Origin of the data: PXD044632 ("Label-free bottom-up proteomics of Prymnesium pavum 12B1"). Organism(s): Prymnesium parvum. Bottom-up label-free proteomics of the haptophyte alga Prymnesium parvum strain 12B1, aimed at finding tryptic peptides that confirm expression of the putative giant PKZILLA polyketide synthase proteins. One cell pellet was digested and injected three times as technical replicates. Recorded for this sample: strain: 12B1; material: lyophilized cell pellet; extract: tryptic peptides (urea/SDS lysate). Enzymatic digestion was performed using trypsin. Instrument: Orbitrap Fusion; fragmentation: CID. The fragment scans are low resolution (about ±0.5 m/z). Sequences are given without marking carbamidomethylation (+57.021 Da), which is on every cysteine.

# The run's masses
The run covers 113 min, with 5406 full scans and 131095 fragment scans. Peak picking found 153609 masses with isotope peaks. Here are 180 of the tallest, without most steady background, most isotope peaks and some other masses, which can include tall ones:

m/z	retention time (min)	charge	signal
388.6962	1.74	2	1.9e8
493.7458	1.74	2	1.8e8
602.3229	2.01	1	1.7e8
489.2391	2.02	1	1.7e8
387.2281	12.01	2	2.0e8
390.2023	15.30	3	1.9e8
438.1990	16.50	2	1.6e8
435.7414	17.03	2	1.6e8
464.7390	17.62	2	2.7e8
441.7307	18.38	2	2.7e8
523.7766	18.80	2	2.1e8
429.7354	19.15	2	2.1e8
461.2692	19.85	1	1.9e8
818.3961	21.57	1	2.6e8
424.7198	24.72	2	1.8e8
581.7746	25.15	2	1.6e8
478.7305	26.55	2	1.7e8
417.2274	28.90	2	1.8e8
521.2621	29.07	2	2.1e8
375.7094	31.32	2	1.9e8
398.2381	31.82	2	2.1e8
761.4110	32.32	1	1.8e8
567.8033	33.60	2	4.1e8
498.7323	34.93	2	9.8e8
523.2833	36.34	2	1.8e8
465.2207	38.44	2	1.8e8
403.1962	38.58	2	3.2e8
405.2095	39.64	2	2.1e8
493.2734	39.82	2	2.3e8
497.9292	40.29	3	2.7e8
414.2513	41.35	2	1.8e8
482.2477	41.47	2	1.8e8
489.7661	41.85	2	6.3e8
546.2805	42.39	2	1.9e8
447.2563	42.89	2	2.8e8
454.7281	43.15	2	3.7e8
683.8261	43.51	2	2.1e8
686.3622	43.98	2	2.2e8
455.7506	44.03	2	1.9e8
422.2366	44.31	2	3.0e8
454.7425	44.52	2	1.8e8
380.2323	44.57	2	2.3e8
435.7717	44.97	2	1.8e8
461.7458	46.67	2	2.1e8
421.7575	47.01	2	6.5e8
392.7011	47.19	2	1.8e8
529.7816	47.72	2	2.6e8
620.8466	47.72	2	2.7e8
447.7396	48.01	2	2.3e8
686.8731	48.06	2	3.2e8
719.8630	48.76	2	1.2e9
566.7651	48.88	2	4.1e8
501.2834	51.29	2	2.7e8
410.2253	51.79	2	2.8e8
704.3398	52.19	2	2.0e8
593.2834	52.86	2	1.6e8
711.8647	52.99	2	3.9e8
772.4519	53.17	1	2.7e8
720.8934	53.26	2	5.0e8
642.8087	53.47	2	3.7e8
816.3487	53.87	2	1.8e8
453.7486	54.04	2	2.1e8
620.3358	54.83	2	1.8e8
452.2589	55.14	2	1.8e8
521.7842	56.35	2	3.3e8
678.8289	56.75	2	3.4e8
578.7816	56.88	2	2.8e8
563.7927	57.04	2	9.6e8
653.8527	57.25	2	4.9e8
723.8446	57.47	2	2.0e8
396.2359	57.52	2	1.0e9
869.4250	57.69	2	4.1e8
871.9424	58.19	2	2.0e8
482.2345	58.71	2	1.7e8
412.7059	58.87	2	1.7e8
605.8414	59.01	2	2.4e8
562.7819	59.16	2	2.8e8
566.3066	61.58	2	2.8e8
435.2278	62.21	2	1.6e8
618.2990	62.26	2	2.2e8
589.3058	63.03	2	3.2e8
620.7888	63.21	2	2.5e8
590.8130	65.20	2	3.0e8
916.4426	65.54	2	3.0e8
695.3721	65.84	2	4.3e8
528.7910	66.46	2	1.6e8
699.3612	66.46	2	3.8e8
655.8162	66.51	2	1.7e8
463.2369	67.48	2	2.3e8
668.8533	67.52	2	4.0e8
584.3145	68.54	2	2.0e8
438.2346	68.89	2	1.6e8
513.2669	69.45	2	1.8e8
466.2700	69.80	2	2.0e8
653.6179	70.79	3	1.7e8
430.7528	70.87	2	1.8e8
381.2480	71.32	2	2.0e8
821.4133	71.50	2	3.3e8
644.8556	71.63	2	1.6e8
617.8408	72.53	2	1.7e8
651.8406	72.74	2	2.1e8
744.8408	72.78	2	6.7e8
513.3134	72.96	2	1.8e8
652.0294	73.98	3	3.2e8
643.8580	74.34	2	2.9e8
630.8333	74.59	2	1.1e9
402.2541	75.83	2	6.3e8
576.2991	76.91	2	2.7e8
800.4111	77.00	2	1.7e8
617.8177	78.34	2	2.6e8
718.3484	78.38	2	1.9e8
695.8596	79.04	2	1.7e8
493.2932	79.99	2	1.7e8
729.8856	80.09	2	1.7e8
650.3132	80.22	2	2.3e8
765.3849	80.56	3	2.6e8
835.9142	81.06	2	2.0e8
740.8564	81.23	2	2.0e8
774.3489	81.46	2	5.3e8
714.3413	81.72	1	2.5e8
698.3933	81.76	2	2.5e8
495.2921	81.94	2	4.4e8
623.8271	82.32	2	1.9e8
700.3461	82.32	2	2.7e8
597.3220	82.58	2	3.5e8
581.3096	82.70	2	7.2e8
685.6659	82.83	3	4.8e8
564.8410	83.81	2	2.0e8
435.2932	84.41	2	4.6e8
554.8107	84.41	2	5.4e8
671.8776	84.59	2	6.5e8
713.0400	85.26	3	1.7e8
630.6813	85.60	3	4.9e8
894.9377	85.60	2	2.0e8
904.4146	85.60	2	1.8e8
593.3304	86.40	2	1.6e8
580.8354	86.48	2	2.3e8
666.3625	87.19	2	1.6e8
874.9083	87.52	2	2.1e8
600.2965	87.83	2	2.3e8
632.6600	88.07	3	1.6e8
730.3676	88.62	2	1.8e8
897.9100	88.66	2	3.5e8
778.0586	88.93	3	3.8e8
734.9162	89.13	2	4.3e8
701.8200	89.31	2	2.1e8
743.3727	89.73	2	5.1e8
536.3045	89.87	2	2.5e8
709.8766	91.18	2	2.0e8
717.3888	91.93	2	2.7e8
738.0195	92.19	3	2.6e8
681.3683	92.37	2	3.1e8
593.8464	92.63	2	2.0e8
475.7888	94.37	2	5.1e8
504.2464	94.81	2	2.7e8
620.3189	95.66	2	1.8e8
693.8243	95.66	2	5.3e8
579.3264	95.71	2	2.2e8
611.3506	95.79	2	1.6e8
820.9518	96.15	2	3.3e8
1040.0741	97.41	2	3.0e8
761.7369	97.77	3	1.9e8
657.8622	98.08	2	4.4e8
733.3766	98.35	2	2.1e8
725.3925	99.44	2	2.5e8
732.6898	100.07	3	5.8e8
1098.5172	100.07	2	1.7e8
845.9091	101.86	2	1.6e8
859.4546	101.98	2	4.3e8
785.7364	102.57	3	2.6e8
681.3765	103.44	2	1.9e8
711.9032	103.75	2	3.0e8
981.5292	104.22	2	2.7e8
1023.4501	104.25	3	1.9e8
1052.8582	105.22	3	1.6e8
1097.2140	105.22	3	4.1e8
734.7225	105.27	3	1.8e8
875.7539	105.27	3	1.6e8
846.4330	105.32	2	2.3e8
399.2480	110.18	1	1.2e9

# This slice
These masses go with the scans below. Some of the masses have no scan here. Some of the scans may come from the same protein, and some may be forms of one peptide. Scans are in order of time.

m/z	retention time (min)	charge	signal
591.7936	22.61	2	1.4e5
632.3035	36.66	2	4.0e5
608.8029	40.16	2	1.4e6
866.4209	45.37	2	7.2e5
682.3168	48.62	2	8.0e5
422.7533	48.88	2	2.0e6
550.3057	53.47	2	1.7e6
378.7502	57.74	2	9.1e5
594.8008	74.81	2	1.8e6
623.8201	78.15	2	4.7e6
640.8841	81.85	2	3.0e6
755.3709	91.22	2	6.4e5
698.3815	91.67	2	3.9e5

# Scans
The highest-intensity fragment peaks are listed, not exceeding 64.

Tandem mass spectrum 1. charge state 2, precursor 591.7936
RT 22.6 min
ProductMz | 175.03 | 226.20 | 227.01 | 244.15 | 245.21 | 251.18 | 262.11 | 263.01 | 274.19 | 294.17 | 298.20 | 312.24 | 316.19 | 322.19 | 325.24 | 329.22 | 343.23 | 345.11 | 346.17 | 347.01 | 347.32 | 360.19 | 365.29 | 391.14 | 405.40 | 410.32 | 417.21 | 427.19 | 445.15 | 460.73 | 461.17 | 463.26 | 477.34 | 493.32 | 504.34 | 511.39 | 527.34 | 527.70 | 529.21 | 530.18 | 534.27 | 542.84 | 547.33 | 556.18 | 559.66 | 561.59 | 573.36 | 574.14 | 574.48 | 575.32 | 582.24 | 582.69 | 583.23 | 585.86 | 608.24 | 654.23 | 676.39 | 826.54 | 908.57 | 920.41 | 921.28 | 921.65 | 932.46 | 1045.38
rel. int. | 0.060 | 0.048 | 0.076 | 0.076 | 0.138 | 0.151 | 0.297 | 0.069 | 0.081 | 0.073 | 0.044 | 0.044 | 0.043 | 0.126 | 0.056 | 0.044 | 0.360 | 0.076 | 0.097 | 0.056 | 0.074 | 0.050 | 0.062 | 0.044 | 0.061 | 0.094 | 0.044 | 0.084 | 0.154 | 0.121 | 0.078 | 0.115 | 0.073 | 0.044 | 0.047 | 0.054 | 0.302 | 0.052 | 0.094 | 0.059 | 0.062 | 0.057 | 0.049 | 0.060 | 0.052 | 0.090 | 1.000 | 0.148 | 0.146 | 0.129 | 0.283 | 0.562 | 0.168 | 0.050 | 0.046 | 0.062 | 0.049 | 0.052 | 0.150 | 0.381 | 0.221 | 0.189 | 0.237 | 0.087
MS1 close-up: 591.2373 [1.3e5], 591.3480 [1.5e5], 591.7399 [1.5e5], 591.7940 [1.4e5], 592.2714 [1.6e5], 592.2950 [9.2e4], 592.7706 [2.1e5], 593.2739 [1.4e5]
Ion assignments:
175.03	y1+ +R
346.17	y6++
932.46	y8+ +NQ
1045.38	y9+ +L
251.18	b2+ +HL
365.29	b3+ +N
493.32	b4+ +Q
608.24	b5+ +D
445.15	y4-NH3+
582.69	parent-H2O++
Sequences that fit:
  HLNQDLSAER [95%]
Protein: Cilia- and flagella-associated protein 58 central coiled coil domain-containing protein (AB1Y20_019244, A0AB34JQT7)

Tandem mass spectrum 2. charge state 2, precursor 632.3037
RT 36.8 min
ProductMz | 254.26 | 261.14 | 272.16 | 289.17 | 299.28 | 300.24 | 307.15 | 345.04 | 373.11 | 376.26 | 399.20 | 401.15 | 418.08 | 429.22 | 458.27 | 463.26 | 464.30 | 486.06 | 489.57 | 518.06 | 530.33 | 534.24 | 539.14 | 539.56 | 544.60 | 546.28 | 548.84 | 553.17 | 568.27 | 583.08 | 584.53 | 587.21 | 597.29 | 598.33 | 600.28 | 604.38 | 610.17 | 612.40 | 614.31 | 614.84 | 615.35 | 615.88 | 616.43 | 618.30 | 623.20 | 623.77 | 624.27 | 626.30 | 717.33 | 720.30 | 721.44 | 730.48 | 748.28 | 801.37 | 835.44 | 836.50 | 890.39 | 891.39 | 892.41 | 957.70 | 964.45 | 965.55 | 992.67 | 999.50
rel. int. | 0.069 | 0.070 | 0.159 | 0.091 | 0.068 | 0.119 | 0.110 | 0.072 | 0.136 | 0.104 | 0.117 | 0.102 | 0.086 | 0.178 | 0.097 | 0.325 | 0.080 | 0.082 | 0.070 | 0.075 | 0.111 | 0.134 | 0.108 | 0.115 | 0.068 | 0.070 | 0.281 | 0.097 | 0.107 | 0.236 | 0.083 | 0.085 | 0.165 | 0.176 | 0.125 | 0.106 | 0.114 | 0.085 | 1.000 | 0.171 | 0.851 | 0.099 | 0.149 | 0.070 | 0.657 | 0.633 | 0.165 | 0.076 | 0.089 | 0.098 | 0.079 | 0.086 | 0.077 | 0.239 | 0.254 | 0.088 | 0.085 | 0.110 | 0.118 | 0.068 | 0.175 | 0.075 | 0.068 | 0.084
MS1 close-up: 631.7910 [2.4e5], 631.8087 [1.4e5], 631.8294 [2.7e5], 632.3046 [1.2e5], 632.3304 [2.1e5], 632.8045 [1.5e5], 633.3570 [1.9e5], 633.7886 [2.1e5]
Ion assignments:
376.26	y3+ +TQK
463.26	y4+ +S
534.24	y5+ +A
748.28	y7+ +DV
835.44	y8+ +S
964.45	y9+ +E
300.24	b3+ +GEL
429.22	b4+ +E
801.37	b8+
272.16	a3+
401.15	a4+
730.48	b7+ or y7-H2O+
623.20	parent-H2O++
464.30	y4+ 13C
836.50	y8+ 13C
965.55	y9+ 13C
Sequences that fit:
  GELESDVASTQK [98%]
Protein: Cilia- and flagella-associated protein 58 central coiled coil domain-containing protein (AB1Y20_019244, A0AB34JQT7)

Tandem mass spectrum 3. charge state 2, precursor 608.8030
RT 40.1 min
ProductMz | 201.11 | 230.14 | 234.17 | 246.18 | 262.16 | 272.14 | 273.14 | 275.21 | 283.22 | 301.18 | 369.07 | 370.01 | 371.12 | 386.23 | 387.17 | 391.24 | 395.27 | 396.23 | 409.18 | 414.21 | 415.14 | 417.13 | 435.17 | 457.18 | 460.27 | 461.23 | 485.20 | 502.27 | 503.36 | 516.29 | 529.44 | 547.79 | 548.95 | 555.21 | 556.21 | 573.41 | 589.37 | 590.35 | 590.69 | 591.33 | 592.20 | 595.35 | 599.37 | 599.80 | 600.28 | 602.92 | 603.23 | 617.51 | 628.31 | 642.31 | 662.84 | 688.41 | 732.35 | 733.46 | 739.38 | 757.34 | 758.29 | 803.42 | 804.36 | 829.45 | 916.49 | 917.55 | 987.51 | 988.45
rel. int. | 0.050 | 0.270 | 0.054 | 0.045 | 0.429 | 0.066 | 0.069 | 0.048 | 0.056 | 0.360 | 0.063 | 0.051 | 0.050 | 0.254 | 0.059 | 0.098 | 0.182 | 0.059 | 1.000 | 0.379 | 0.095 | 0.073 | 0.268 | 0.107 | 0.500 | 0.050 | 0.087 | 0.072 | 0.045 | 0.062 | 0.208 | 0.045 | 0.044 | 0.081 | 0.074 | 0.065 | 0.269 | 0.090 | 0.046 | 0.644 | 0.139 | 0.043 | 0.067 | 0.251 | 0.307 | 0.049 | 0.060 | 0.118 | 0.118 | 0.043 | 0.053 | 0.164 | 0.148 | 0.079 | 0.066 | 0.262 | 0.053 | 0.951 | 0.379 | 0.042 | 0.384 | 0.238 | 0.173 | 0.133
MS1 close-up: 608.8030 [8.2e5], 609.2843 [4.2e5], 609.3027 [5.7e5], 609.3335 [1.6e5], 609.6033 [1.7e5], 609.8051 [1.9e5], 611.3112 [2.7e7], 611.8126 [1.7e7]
Ion assignments:
234.17	y2+ +SK
460.27	y4+ +PE
589.37	y5+ +E
688.41	y6+ +V
803.42	y7+ +D
916.49	y8+ +I
987.51	y9+ +A
230.14	b3+ +TGA
301.18	b4+ +A
414.21	b5+ +I
529.44	b6+ +D
628.31	b7+ +V
757.34	b8+ +E
283.22	b4-H2O+
739.38	b8-H2O+
273.14	a4+
386.23	a5+
599.80	parent-H2O++
415.14	b5+ 13C
461.23	y4+ 13C
590.35	y5+ 13C
758.29	b8+ 13C
804.36	y7+ 13C
917.55	y8+ 13C
988.45	y9+ 13C
Sequences that fit:
  TGAAIDVEPESK [99%]
Protein: K Homology domain-containing protein (AB1Y20_003563, A0AB34J7B5)

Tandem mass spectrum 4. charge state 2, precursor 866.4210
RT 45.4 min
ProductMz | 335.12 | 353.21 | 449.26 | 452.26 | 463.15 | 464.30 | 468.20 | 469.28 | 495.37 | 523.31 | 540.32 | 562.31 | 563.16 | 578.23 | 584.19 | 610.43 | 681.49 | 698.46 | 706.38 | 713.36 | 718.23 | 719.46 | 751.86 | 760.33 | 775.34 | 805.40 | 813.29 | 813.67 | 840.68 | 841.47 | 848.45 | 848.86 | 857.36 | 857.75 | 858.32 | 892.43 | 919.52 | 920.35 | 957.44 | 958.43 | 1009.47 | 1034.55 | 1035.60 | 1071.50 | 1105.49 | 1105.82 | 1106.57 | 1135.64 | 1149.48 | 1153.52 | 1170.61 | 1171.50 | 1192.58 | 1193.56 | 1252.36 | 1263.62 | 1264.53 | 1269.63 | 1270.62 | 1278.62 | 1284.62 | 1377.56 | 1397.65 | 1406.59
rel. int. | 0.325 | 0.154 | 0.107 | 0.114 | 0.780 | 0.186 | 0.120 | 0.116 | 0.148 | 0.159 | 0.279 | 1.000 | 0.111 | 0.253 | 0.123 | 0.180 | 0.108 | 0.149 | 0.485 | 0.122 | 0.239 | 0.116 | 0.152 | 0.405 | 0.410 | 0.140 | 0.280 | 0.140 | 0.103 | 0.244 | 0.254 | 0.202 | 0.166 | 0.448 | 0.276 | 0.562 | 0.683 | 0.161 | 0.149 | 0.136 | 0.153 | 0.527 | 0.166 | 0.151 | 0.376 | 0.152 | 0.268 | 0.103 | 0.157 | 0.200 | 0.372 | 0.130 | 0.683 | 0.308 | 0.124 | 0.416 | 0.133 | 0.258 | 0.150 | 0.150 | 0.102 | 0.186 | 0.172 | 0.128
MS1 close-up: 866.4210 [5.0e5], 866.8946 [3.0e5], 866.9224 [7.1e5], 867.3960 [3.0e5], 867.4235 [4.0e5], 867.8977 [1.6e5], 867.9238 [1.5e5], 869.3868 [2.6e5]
Ion assignments:
335.12	y2+ +CR
463.15	y3+ +Q
562.31	y4+ +V
718.23	y6+ +GV
775.34	y7+ +G
919.52	y9+ +GS
1034.55	y10+ +D
1105.49	y11+ +A
1192.58	y12+ +S
1263.62	y13+ +A
1377.56	y14+ +N
760.33	y16++ +AA
469.28	b5+
540.32	b6+ +A
698.46	b8+ +SA
813.29	b9+ +D
957.44	b11+ +GS
1071.50	b13+ +GG
1170.61	b14+ +V
1269.63	b15+ +V
1397.65	b16+ +Q
452.26	b5-NH3+
523.31	b6-NH3+
1153.52	b14-NH3+
857.75	parent-H2O++
464.30	y3+ 13C
563.16	y4+ 13C
920.35	y9+ 13C
1035.60	y10+ 13C
1171.50	b14+ 13C
1193.56	y12+ 13C
1264.53	y13+ 13C
1270.62	b15+ 13C
Sequences that fit:
  LVAANASADGSGGVVQCR [99%]
Protein: K Homology domain-containing protein (AB1Y20_003563, A0AB34J7B5)

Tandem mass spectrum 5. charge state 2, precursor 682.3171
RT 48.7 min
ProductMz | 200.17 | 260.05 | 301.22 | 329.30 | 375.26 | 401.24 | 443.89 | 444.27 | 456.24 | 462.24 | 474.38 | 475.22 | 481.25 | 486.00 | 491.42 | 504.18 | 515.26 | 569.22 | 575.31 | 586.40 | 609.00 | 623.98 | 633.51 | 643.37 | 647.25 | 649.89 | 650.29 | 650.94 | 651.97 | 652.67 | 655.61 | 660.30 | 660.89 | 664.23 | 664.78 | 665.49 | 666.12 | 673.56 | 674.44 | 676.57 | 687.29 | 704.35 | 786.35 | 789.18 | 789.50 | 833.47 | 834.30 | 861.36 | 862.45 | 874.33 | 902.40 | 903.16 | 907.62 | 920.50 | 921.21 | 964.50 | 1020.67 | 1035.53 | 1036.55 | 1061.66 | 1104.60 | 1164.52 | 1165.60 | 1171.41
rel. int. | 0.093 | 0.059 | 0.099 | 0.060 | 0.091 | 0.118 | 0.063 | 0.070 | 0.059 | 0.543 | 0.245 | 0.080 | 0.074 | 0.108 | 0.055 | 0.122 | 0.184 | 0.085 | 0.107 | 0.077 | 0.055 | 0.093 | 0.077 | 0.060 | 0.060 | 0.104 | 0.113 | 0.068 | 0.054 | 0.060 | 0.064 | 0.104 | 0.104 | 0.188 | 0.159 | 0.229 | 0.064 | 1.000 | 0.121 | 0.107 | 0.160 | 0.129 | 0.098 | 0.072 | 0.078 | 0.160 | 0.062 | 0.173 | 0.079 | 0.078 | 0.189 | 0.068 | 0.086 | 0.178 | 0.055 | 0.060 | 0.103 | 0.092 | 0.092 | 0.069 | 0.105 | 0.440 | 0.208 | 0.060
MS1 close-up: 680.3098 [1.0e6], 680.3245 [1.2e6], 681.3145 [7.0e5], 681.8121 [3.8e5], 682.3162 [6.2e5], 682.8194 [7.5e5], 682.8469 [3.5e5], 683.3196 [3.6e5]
Ion assignments:
375.26	y3+ +SLR
462.24	y4+ +S
575.31	y5+ +I
704.35	y6+ +E
833.47	y7+ +E
920.50	y8+ +S
1035.53	y9+ +D
1164.52	y10+ +E
200.17	b2+ +AQ
660.30	b6+
789.18	b7+ +E
902.40	b8+ +I
643.37	b6-NH3+
301.22	a3+
874.33	a8+
673.56	parent-H2O++
834.30	y7+ 13C
1165.60	y10+ 13C
Sequences that fit:
  AQEDSEEISSLR [99%]
Protein: Cilia- and flagella-associated protein 58 central coiled coil domain-containing protein (AB1Y20_019244, A0AB34JQT7)

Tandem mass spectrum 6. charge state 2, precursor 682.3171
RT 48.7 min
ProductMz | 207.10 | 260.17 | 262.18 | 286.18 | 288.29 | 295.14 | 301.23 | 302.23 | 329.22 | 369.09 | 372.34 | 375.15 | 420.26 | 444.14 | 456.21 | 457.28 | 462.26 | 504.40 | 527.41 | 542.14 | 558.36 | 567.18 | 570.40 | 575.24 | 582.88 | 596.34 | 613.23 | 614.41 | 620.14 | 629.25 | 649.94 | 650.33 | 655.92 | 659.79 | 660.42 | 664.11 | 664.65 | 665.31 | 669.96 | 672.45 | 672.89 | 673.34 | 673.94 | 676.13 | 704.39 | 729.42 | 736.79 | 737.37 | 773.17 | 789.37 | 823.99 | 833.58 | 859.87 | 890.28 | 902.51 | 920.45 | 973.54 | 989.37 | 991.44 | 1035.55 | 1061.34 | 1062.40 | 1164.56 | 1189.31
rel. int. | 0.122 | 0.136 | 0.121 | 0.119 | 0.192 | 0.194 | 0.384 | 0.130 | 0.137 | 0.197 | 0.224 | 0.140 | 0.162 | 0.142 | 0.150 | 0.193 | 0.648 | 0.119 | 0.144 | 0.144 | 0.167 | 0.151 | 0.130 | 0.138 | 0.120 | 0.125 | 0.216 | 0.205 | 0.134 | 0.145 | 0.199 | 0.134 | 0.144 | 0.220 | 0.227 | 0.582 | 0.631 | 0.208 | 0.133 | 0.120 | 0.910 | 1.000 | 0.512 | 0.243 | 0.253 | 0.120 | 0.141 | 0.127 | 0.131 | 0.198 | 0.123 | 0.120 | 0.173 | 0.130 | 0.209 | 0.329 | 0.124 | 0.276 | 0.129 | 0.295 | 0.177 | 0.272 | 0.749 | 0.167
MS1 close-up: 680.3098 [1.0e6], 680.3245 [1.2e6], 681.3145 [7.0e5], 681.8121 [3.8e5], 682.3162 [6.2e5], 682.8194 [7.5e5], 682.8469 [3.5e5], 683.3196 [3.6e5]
Same precursor as scan 5 and at about the same time. Recurring here: scan 5's y3+, y4+, y5+, y6+, y7+, y8+, y9+ and y10+.
Ion assignments:
288.29	y2+ +LR
375.15	y3+ +S
462.26	y4+ +S
575.24	y5+ +I
704.39	y6+ +E
833.58	y7+ +E
920.45	y8+ +S
1035.55	y9+ +D
1164.56	y10+ +E
582.88	y10++
329.22	b3+ +AQE
444.14	b4+ +D
789.37	b7+ +SEE
989.37	b9+ +IS
558.36	y5-NH3+
301.23	a3+
902.51	y8-H2O+ or b8+
673.34	parent-H2O++
Sequences that fit:
  AQEDSEEISSLR [99%]
Protein: Cilia- and flagella-associated protein 58 central coiled coil domain-containing protein (AB1Y20_019244, A0AB34JQT7)

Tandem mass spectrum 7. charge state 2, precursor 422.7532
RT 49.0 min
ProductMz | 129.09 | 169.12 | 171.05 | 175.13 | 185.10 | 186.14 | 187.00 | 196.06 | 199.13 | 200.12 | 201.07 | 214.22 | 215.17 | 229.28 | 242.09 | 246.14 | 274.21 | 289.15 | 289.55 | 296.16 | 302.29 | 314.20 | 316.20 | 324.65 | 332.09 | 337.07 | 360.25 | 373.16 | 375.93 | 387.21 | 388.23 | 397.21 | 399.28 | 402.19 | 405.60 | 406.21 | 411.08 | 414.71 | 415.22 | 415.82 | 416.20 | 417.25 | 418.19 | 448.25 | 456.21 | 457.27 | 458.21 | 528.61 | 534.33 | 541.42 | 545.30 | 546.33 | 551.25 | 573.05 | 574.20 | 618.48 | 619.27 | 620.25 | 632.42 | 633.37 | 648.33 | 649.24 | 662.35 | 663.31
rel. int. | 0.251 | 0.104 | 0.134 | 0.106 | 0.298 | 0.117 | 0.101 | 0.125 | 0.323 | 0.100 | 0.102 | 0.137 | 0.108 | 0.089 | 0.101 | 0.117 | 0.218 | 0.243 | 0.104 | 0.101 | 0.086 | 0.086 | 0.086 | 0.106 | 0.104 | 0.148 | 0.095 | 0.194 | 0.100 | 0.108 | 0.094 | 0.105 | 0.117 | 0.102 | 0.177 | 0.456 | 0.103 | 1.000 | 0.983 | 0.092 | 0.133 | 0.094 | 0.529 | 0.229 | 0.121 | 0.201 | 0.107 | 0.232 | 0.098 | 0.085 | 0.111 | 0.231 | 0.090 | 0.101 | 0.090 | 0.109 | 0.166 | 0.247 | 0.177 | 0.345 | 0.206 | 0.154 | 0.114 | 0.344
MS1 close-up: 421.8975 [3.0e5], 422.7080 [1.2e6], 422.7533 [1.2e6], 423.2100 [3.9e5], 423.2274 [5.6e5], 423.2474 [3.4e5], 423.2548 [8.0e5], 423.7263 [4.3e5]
Ion assignments: nothing assigned
Sequences that fit: no peptide assigned

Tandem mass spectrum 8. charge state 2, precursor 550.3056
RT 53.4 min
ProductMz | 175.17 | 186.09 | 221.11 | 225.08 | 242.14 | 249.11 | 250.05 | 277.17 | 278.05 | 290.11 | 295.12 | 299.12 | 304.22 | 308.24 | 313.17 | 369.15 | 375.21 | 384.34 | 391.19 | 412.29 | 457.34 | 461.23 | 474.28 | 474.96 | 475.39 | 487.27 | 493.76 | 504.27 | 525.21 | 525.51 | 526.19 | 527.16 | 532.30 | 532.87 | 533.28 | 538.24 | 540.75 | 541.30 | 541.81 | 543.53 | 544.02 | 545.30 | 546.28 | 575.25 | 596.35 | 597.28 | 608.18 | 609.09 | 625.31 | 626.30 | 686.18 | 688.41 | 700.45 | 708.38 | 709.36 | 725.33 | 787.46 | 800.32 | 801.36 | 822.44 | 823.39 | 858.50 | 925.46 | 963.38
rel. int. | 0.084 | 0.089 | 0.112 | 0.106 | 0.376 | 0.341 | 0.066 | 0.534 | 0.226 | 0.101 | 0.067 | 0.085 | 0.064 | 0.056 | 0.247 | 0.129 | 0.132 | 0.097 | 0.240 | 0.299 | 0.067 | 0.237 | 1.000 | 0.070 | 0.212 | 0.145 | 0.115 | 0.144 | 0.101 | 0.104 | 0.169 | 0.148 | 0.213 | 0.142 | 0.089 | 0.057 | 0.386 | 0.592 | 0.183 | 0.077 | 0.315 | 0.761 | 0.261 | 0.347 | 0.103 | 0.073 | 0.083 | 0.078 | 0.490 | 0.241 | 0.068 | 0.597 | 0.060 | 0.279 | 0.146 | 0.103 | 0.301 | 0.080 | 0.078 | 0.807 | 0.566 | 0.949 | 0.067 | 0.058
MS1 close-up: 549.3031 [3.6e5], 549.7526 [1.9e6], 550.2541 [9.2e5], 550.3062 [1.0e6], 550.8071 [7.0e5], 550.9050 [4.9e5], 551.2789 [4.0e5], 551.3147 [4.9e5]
Ion assignments:
175.17	y1+ +R
304.22	y2+ +E
375.21	y3+ +A
504.27	y4+ +E
575.25	y5+ +A
688.41	y6+ +L
787.46	y7+ +V
858.50	y8+ +A
493.76	y9++ +Q
242.14	b2+ +LQ
313.17	b3+ +A
412.29	b4+ +V
525.51	b5+ +L
596.35	b6+ +A
725.33	b7+ +E
925.46	b9+ +AE
487.27	y4-NH3+
225.08	b2-NH3+
295.12	b3-H2O+
708.38	b7-NH3+
384.34	a4+
541.30	parent-H2O++
709.36	b7-NH3+ 13C
Sequences that fit:
  LQAVLAEAER [99%]
Protein: K Homology domain-containing protein (AB1Y20_003563, A0AB34J7B5)

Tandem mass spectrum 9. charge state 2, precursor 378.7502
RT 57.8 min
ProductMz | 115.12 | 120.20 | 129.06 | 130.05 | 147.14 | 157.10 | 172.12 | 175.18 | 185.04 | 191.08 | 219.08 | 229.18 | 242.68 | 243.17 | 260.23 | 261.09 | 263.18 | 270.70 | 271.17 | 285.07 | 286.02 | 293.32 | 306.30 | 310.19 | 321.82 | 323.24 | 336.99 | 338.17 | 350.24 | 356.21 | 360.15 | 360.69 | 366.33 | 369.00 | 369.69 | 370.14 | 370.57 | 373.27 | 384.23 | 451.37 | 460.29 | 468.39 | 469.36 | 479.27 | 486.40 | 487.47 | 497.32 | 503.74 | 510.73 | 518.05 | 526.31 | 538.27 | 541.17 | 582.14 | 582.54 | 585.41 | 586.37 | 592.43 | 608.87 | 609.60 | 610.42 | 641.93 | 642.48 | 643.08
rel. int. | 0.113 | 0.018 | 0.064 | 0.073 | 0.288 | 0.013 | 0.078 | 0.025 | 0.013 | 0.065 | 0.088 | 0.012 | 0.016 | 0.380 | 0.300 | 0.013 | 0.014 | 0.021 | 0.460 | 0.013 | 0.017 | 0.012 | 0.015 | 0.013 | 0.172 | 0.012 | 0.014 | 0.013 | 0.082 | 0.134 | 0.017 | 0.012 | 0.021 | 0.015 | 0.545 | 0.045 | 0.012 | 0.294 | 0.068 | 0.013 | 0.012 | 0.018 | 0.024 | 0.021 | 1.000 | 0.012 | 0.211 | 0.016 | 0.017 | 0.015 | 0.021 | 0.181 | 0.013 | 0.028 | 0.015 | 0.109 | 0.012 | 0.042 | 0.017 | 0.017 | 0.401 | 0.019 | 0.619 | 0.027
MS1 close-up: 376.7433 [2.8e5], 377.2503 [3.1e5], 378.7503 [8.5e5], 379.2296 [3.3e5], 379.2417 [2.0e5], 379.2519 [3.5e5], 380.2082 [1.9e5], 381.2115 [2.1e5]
Ion assignments:
147.14	y1+ +K
260.23	y2+ +L
373.27	y3+ +L
486.40	y4+ +L
585.41	y5+ +V
642.48	y6+ +G
321.82	y6++
350.24	y7++ +G
115.12	b2+ +GG
172.12	b3+ +G
271.17	b4+ +V
384.23	b5+ +L
497.32	b6+ +L
610.42	b7+ +L
129.06	y1-H2O+
130.05	y1-NH3+
366.33	b5-H2O+
479.27	b6-H2O+
592.43	b7-H2O+
356.21	a5+ or y3-NH3+
369.69	parent-H2O++
487.47	y4+ 13C
586.37	y5+ 13C
Sequences that fit:
  GGGVLLLK [99%]
Protein: K Homology domain-containing protein (AB1Y20_003563, A0AB34J7B5)

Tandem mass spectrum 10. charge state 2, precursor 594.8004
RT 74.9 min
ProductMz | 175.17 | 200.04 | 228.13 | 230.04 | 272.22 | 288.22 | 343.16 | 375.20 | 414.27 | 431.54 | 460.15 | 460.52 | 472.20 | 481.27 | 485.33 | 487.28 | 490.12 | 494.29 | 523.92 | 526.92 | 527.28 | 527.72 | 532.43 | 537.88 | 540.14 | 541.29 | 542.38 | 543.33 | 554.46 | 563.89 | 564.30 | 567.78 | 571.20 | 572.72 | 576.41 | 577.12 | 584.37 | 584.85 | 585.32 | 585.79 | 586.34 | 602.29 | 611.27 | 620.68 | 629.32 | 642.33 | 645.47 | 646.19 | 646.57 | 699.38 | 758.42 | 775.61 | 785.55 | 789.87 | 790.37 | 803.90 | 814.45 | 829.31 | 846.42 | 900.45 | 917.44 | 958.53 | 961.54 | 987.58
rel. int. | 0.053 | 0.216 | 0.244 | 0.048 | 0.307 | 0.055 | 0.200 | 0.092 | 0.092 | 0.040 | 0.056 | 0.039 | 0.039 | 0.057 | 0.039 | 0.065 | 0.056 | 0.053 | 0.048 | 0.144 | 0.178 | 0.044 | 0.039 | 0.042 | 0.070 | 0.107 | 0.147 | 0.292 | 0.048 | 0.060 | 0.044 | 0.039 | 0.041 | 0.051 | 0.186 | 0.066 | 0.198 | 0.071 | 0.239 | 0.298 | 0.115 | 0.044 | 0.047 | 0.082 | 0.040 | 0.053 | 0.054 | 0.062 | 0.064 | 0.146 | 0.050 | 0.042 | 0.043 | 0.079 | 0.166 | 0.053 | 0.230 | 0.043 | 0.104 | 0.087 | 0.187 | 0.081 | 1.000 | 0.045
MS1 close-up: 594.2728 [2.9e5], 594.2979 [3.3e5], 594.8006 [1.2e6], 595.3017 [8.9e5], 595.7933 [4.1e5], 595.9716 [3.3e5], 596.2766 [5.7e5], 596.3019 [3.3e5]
Ion assignments:
175.17	y1+ +R
272.22	y2+ +P
343.16	y3+ +A
414.27	y4+ +A
543.33	y5+ +E
642.33	y6+ +V
699.38	y7+ +G
814.45	y8+ +D
961.54	y9+ +F
481.27	y9++
537.88	y10++ +I
228.13	b2+ +NI
375.20	b3+ +F
490.12	b4+ +D
646.19	b6+ +GV
846.42	b8+ +EA
917.44	b9+ +A
472.20	b4-H2O+
629.32	b6-NH3+
758.42	b7-NH3+
829.31	b8-NH3+
900.45	b9-NH3+
200.04	a2+
585.79	parent-H2O++
Sequences that fit:
  NIFDGVEAAPR [99%]
Protein: K Homology domain-containing protein (AB1Y20_003563, A0AB34J7B5)

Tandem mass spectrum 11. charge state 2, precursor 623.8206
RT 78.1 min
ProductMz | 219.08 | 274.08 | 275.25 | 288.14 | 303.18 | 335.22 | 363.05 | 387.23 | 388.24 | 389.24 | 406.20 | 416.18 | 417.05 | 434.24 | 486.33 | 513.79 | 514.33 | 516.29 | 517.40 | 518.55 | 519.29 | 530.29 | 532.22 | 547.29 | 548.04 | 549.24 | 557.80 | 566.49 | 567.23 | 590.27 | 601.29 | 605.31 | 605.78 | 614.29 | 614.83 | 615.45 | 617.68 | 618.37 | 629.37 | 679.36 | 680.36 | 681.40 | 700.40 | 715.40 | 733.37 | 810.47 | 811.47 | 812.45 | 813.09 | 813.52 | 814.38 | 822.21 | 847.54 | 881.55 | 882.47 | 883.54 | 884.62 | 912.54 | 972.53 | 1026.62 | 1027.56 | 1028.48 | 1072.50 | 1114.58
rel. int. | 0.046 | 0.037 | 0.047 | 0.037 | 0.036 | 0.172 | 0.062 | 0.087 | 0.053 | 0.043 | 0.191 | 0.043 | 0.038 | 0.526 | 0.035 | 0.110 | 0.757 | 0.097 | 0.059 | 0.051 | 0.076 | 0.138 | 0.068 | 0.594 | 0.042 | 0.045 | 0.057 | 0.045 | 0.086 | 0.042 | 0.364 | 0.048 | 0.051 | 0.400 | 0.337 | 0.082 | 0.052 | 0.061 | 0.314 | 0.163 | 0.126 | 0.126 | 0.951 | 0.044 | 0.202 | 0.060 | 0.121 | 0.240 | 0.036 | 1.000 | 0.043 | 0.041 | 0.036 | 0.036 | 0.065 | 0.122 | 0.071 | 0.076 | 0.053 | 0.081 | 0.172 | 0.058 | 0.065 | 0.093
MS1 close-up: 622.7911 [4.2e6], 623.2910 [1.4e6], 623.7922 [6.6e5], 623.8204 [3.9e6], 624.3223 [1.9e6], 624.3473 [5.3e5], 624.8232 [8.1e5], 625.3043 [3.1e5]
Ion assignments:
288.14	y2+ +LR
514.33	y4+ +PE
629.37	y5+ +D
700.40	y6+ +A
813.52	y7+ +L
912.54	y8+ +V
1026.62	y9+ +N
513.79	y9++
335.22	b3+ +GYN
434.24	b4+ +V
547.29	b5+ +L
618.37	b6+ +A
733.37	b7+ +D
1072.50	b10+ +PEL
416.18	b4-H2O+
530.29	b5-NH3+
601.29	b6-NH3+
715.40	b7-H2O+
812.45	b8-H2O+
406.20	a4+
519.29	a5+
614.83	parent-H2O++
814.38	y7+ 13C
Sequences that fit:
  GYNVLADPELR [99%]
Protein: Glutaredoxin domain-containing protein (AB1Y20_006515, A0AB34J0W2)

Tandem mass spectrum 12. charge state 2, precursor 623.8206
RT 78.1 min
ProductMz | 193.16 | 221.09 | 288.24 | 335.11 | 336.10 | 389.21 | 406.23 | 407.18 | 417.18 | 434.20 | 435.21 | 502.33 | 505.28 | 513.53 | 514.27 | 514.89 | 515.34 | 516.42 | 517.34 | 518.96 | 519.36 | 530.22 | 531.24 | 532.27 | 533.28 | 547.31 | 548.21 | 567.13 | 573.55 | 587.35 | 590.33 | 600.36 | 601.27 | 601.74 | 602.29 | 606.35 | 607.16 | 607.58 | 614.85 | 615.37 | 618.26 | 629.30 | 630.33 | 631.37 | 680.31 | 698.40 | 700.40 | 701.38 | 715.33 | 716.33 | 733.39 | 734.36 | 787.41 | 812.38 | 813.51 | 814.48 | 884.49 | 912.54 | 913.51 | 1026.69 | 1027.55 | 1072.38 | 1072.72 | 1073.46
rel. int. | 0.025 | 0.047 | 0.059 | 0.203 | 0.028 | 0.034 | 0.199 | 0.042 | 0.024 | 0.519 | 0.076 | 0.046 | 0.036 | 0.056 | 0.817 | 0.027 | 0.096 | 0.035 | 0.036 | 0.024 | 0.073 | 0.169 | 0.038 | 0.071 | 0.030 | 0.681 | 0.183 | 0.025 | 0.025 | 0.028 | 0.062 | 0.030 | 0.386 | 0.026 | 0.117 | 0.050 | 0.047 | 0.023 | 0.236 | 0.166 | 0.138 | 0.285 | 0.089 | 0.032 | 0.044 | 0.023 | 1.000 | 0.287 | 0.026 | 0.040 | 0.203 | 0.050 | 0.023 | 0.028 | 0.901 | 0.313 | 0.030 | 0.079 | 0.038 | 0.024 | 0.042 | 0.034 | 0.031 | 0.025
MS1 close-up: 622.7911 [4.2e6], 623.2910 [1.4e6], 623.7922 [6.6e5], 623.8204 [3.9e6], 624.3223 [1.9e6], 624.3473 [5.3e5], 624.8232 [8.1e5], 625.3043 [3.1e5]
The same precursor as scan 11 and at about the same time. Shared peaks include scan 11's b7+, y2+, y4+, y5+, y6+, y7+, y8+ and y9+.
Ion assignments:
288.24	y2+ +LR
514.27	y4+ +PE
629.30	y5+ +D
700.40	y6+ +A
813.51	y7+ +L
912.54	y8+ +V
1026.69	y9+ +N
221.09	b2+ +GY
335.11	b3+ +N
434.20	b4+ +V
547.31	b5+ +L
618.26	b6+ +A
733.39	b7+ +D
530.22	b5-NH3+
600.36	b6-H2O+
601.27	b6-NH3+
715.33	b7-H2O+
716.33	b7-NH3+
812.38	b8-H2O+
193.16	a2+
406.23	a4+
590.33	a6+
614.85	parent-H2O++
435.21	b4+ 13C
531.24	b5-NH3+ 13C
548.21	b5+ 13C
630.33	y5+ 13C
701.38	y6+ 13C
734.36	b7+ 13C
814.48	y7+ 13C
913.51	y8+ 13C
Sequences that fit:
  GYNVLADPELR [99%]
Protein: Glutaredoxin domain-containing protein (AB1Y20_006515, A0AB34J0W2)

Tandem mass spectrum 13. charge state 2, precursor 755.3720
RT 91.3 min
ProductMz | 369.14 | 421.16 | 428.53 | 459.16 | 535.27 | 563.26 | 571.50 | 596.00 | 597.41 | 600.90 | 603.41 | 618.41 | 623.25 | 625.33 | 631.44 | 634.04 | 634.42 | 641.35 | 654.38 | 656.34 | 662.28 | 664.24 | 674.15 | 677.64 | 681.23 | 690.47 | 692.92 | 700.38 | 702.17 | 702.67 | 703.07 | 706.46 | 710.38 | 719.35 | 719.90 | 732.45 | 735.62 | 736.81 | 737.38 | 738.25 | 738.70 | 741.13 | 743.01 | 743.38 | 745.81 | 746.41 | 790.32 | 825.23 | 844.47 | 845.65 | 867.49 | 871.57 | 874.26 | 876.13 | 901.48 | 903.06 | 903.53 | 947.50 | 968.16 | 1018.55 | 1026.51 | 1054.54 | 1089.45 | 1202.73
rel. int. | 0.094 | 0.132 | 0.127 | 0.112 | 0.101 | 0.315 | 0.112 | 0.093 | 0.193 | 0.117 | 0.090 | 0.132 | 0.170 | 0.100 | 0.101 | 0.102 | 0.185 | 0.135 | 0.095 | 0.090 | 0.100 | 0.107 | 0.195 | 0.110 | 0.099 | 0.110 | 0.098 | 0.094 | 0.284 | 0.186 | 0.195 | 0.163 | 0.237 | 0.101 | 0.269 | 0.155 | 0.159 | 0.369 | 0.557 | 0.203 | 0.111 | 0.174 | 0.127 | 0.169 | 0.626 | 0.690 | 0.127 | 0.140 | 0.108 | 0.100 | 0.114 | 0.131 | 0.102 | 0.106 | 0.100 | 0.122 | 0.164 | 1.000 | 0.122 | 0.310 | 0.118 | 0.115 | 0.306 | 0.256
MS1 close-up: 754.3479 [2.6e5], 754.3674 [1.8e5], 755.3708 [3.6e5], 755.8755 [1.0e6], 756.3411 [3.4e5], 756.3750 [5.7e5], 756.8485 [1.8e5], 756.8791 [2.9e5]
Ion assignments:
947.50	y9+
1018.55	y10+ +A
1089.45	y11+ +A
1202.73	y12+ +L
421.16	b3+ +FCL
563.26	b5+ +AA
535.27	a5+
746.41	parent-H2O++
Sequences that fit:
  FCLAAPGDFVSTPK [30%]
Protein: Exostosin GT47 domain-containing protein (AB1Y20_001270, A0AB34KAE0), if the peptide is right

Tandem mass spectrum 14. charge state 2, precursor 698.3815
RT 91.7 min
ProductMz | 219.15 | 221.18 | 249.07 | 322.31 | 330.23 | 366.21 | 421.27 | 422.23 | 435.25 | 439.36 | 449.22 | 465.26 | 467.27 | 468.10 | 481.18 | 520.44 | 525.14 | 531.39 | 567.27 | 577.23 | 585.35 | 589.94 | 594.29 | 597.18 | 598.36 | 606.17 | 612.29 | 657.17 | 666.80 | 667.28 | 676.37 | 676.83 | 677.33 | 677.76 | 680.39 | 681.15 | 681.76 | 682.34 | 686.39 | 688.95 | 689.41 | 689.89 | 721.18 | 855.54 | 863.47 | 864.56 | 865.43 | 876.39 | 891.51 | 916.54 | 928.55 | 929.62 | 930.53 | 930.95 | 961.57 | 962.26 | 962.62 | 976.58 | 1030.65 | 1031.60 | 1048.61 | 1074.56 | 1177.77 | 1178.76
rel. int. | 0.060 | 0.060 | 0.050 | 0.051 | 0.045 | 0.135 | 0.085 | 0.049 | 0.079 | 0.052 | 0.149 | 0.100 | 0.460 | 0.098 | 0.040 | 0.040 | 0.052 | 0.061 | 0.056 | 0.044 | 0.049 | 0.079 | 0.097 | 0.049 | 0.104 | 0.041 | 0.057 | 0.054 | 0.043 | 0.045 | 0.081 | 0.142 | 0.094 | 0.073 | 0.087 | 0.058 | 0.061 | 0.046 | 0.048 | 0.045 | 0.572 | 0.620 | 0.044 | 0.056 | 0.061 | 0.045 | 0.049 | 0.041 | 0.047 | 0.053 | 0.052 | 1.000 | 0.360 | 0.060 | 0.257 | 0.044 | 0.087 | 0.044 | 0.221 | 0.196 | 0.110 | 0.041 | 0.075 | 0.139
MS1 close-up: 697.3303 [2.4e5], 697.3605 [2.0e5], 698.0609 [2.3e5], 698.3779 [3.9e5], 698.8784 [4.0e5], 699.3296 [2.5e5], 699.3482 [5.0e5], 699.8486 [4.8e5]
Ion assignments:
322.31	y2+ +FR
421.27	y3+ +V
520.44	y4+ +V
676.37	y6+ +GV
961.57	y9+ +PTS
1048.61	y10+ +S
598.36	y11++ +F
435.25	b4+
876.39	b9+
1074.56	b11+ +VV
1030.65	y10-H2O+
330.23	b3-H2O+
689.41	parent-H2O++
Sequences that fit:
  VTFSPTSGVVVFR [99%]
Protein: K Homology domain-containing protein (AB1Y20_003563, A0AB34J7B5)

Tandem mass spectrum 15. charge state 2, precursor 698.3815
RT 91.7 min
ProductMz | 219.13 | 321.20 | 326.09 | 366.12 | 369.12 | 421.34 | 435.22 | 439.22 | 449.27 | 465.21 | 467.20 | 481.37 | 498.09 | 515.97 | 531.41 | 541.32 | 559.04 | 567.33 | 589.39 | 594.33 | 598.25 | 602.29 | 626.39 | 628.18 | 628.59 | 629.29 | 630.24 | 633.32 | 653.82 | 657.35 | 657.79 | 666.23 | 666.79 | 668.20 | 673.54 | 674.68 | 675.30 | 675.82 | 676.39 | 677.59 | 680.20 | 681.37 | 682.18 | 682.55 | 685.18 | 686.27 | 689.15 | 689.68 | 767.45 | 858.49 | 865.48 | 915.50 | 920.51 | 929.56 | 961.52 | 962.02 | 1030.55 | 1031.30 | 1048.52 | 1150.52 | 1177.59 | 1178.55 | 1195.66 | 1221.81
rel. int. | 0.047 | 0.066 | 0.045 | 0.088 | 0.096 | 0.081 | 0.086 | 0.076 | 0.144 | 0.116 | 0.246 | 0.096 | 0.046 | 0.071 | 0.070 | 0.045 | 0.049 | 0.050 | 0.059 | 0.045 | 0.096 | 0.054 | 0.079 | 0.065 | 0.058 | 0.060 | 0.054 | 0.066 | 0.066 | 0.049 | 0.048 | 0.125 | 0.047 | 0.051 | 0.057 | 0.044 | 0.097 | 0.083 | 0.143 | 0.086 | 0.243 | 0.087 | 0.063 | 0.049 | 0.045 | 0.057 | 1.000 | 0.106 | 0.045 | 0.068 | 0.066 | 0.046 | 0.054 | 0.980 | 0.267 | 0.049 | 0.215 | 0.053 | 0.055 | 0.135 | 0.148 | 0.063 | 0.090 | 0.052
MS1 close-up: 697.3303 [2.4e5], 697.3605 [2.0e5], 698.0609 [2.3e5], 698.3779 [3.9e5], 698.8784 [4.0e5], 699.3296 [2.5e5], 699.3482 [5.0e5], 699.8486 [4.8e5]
Same precursor as scan 14 and at about the same time. The peaks in common include that scan's b4+, y3+, y6+, y9+, y10+ and y11++.
Ion assignments:
421.34	y3+ +VFR
676.39	y6+ +GVV
961.52	y9+ +PTS
481.37	y9++
1048.52	y10+ +S
1195.66	y11+ +F
598.25	y11++
435.22	b4+
633.32	b6+ +PT
602.29	y5-NH3+
1030.55	y10-H2O+
1177.59	y11-H2O+
858.49	b9-H2O+
689.15	parent-H2O++
Sequences that fit:
  VTFSPTSGVVVFR [99%]
Protein: K Homology domain-containing protein (AB1Y20_003563, A0AB34J7B5)

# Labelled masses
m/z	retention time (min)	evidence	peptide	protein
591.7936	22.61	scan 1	HLNQDLSAER	Cilia- and flagella-associated protein 58 central coiled coil domain-containing protein (A0AB34JQT7)
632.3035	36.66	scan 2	GELESDVASTQK	Cilia- and flagella-associated protein 58 central coiled coil domain-containing protein (A0AB34JQT7)
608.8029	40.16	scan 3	TGAAIDVEPESK	K Homology domain-containing protein (A0AB34J7B5)
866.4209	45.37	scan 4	LVAANASADGSGGVVQCR	K Homology domain-containing protein (A0AB34J7B5)
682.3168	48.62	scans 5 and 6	AQEDSEEISSLR	Cilia- and flagella-associated protein 58 central coiled coil domain-containing protein (A0AB34JQT7)
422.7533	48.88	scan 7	unassigned	-
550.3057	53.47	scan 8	LQAVLAEAER	K Homology domain-containing protein (A0AB34J7B5)
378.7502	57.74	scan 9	GGGVLLLK	K Homology domain-containing protein (A0AB34J7B5)
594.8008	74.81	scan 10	NIFDGVEAAPR	K Homology domain-containing protein (A0AB34J7B5)
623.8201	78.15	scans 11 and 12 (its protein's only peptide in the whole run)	GYNVLADPELR	Glutaredoxin domain-containing protein (A0AB34J0W2) (rests on one peptide)
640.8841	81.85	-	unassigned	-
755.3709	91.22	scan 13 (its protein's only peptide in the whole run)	FCLAAPGDFVSTPK (only a guess)	Exostosin GT47 domain-containing protein (A0AB34KAE0), if the peptide is right (rests on one peptide)
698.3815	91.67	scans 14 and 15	VTFSPTSGVVVFR	K Homology domain-containing protein (A0AB34J7B5)

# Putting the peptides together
- Scans 1, 2, 5 and 6: 3 peptides of Cilia- and flagella-associated protein 58 central coiled coil domain-containing protein (AB1Y20_019244, A0AB34JQT7). These scans cover residues 62-71, 81-92 and 124-135 of its 918 residues.
- Scans 3, 4, 8, 9, 10, 14 and 15: 6 peptides of K Homology domain-containing protein (AB1Y20_003563, A0AB34J7B5). These scans cover residues 427-444, 574-585, 731-743, 916-934 and 947-956 of its 1193 residues.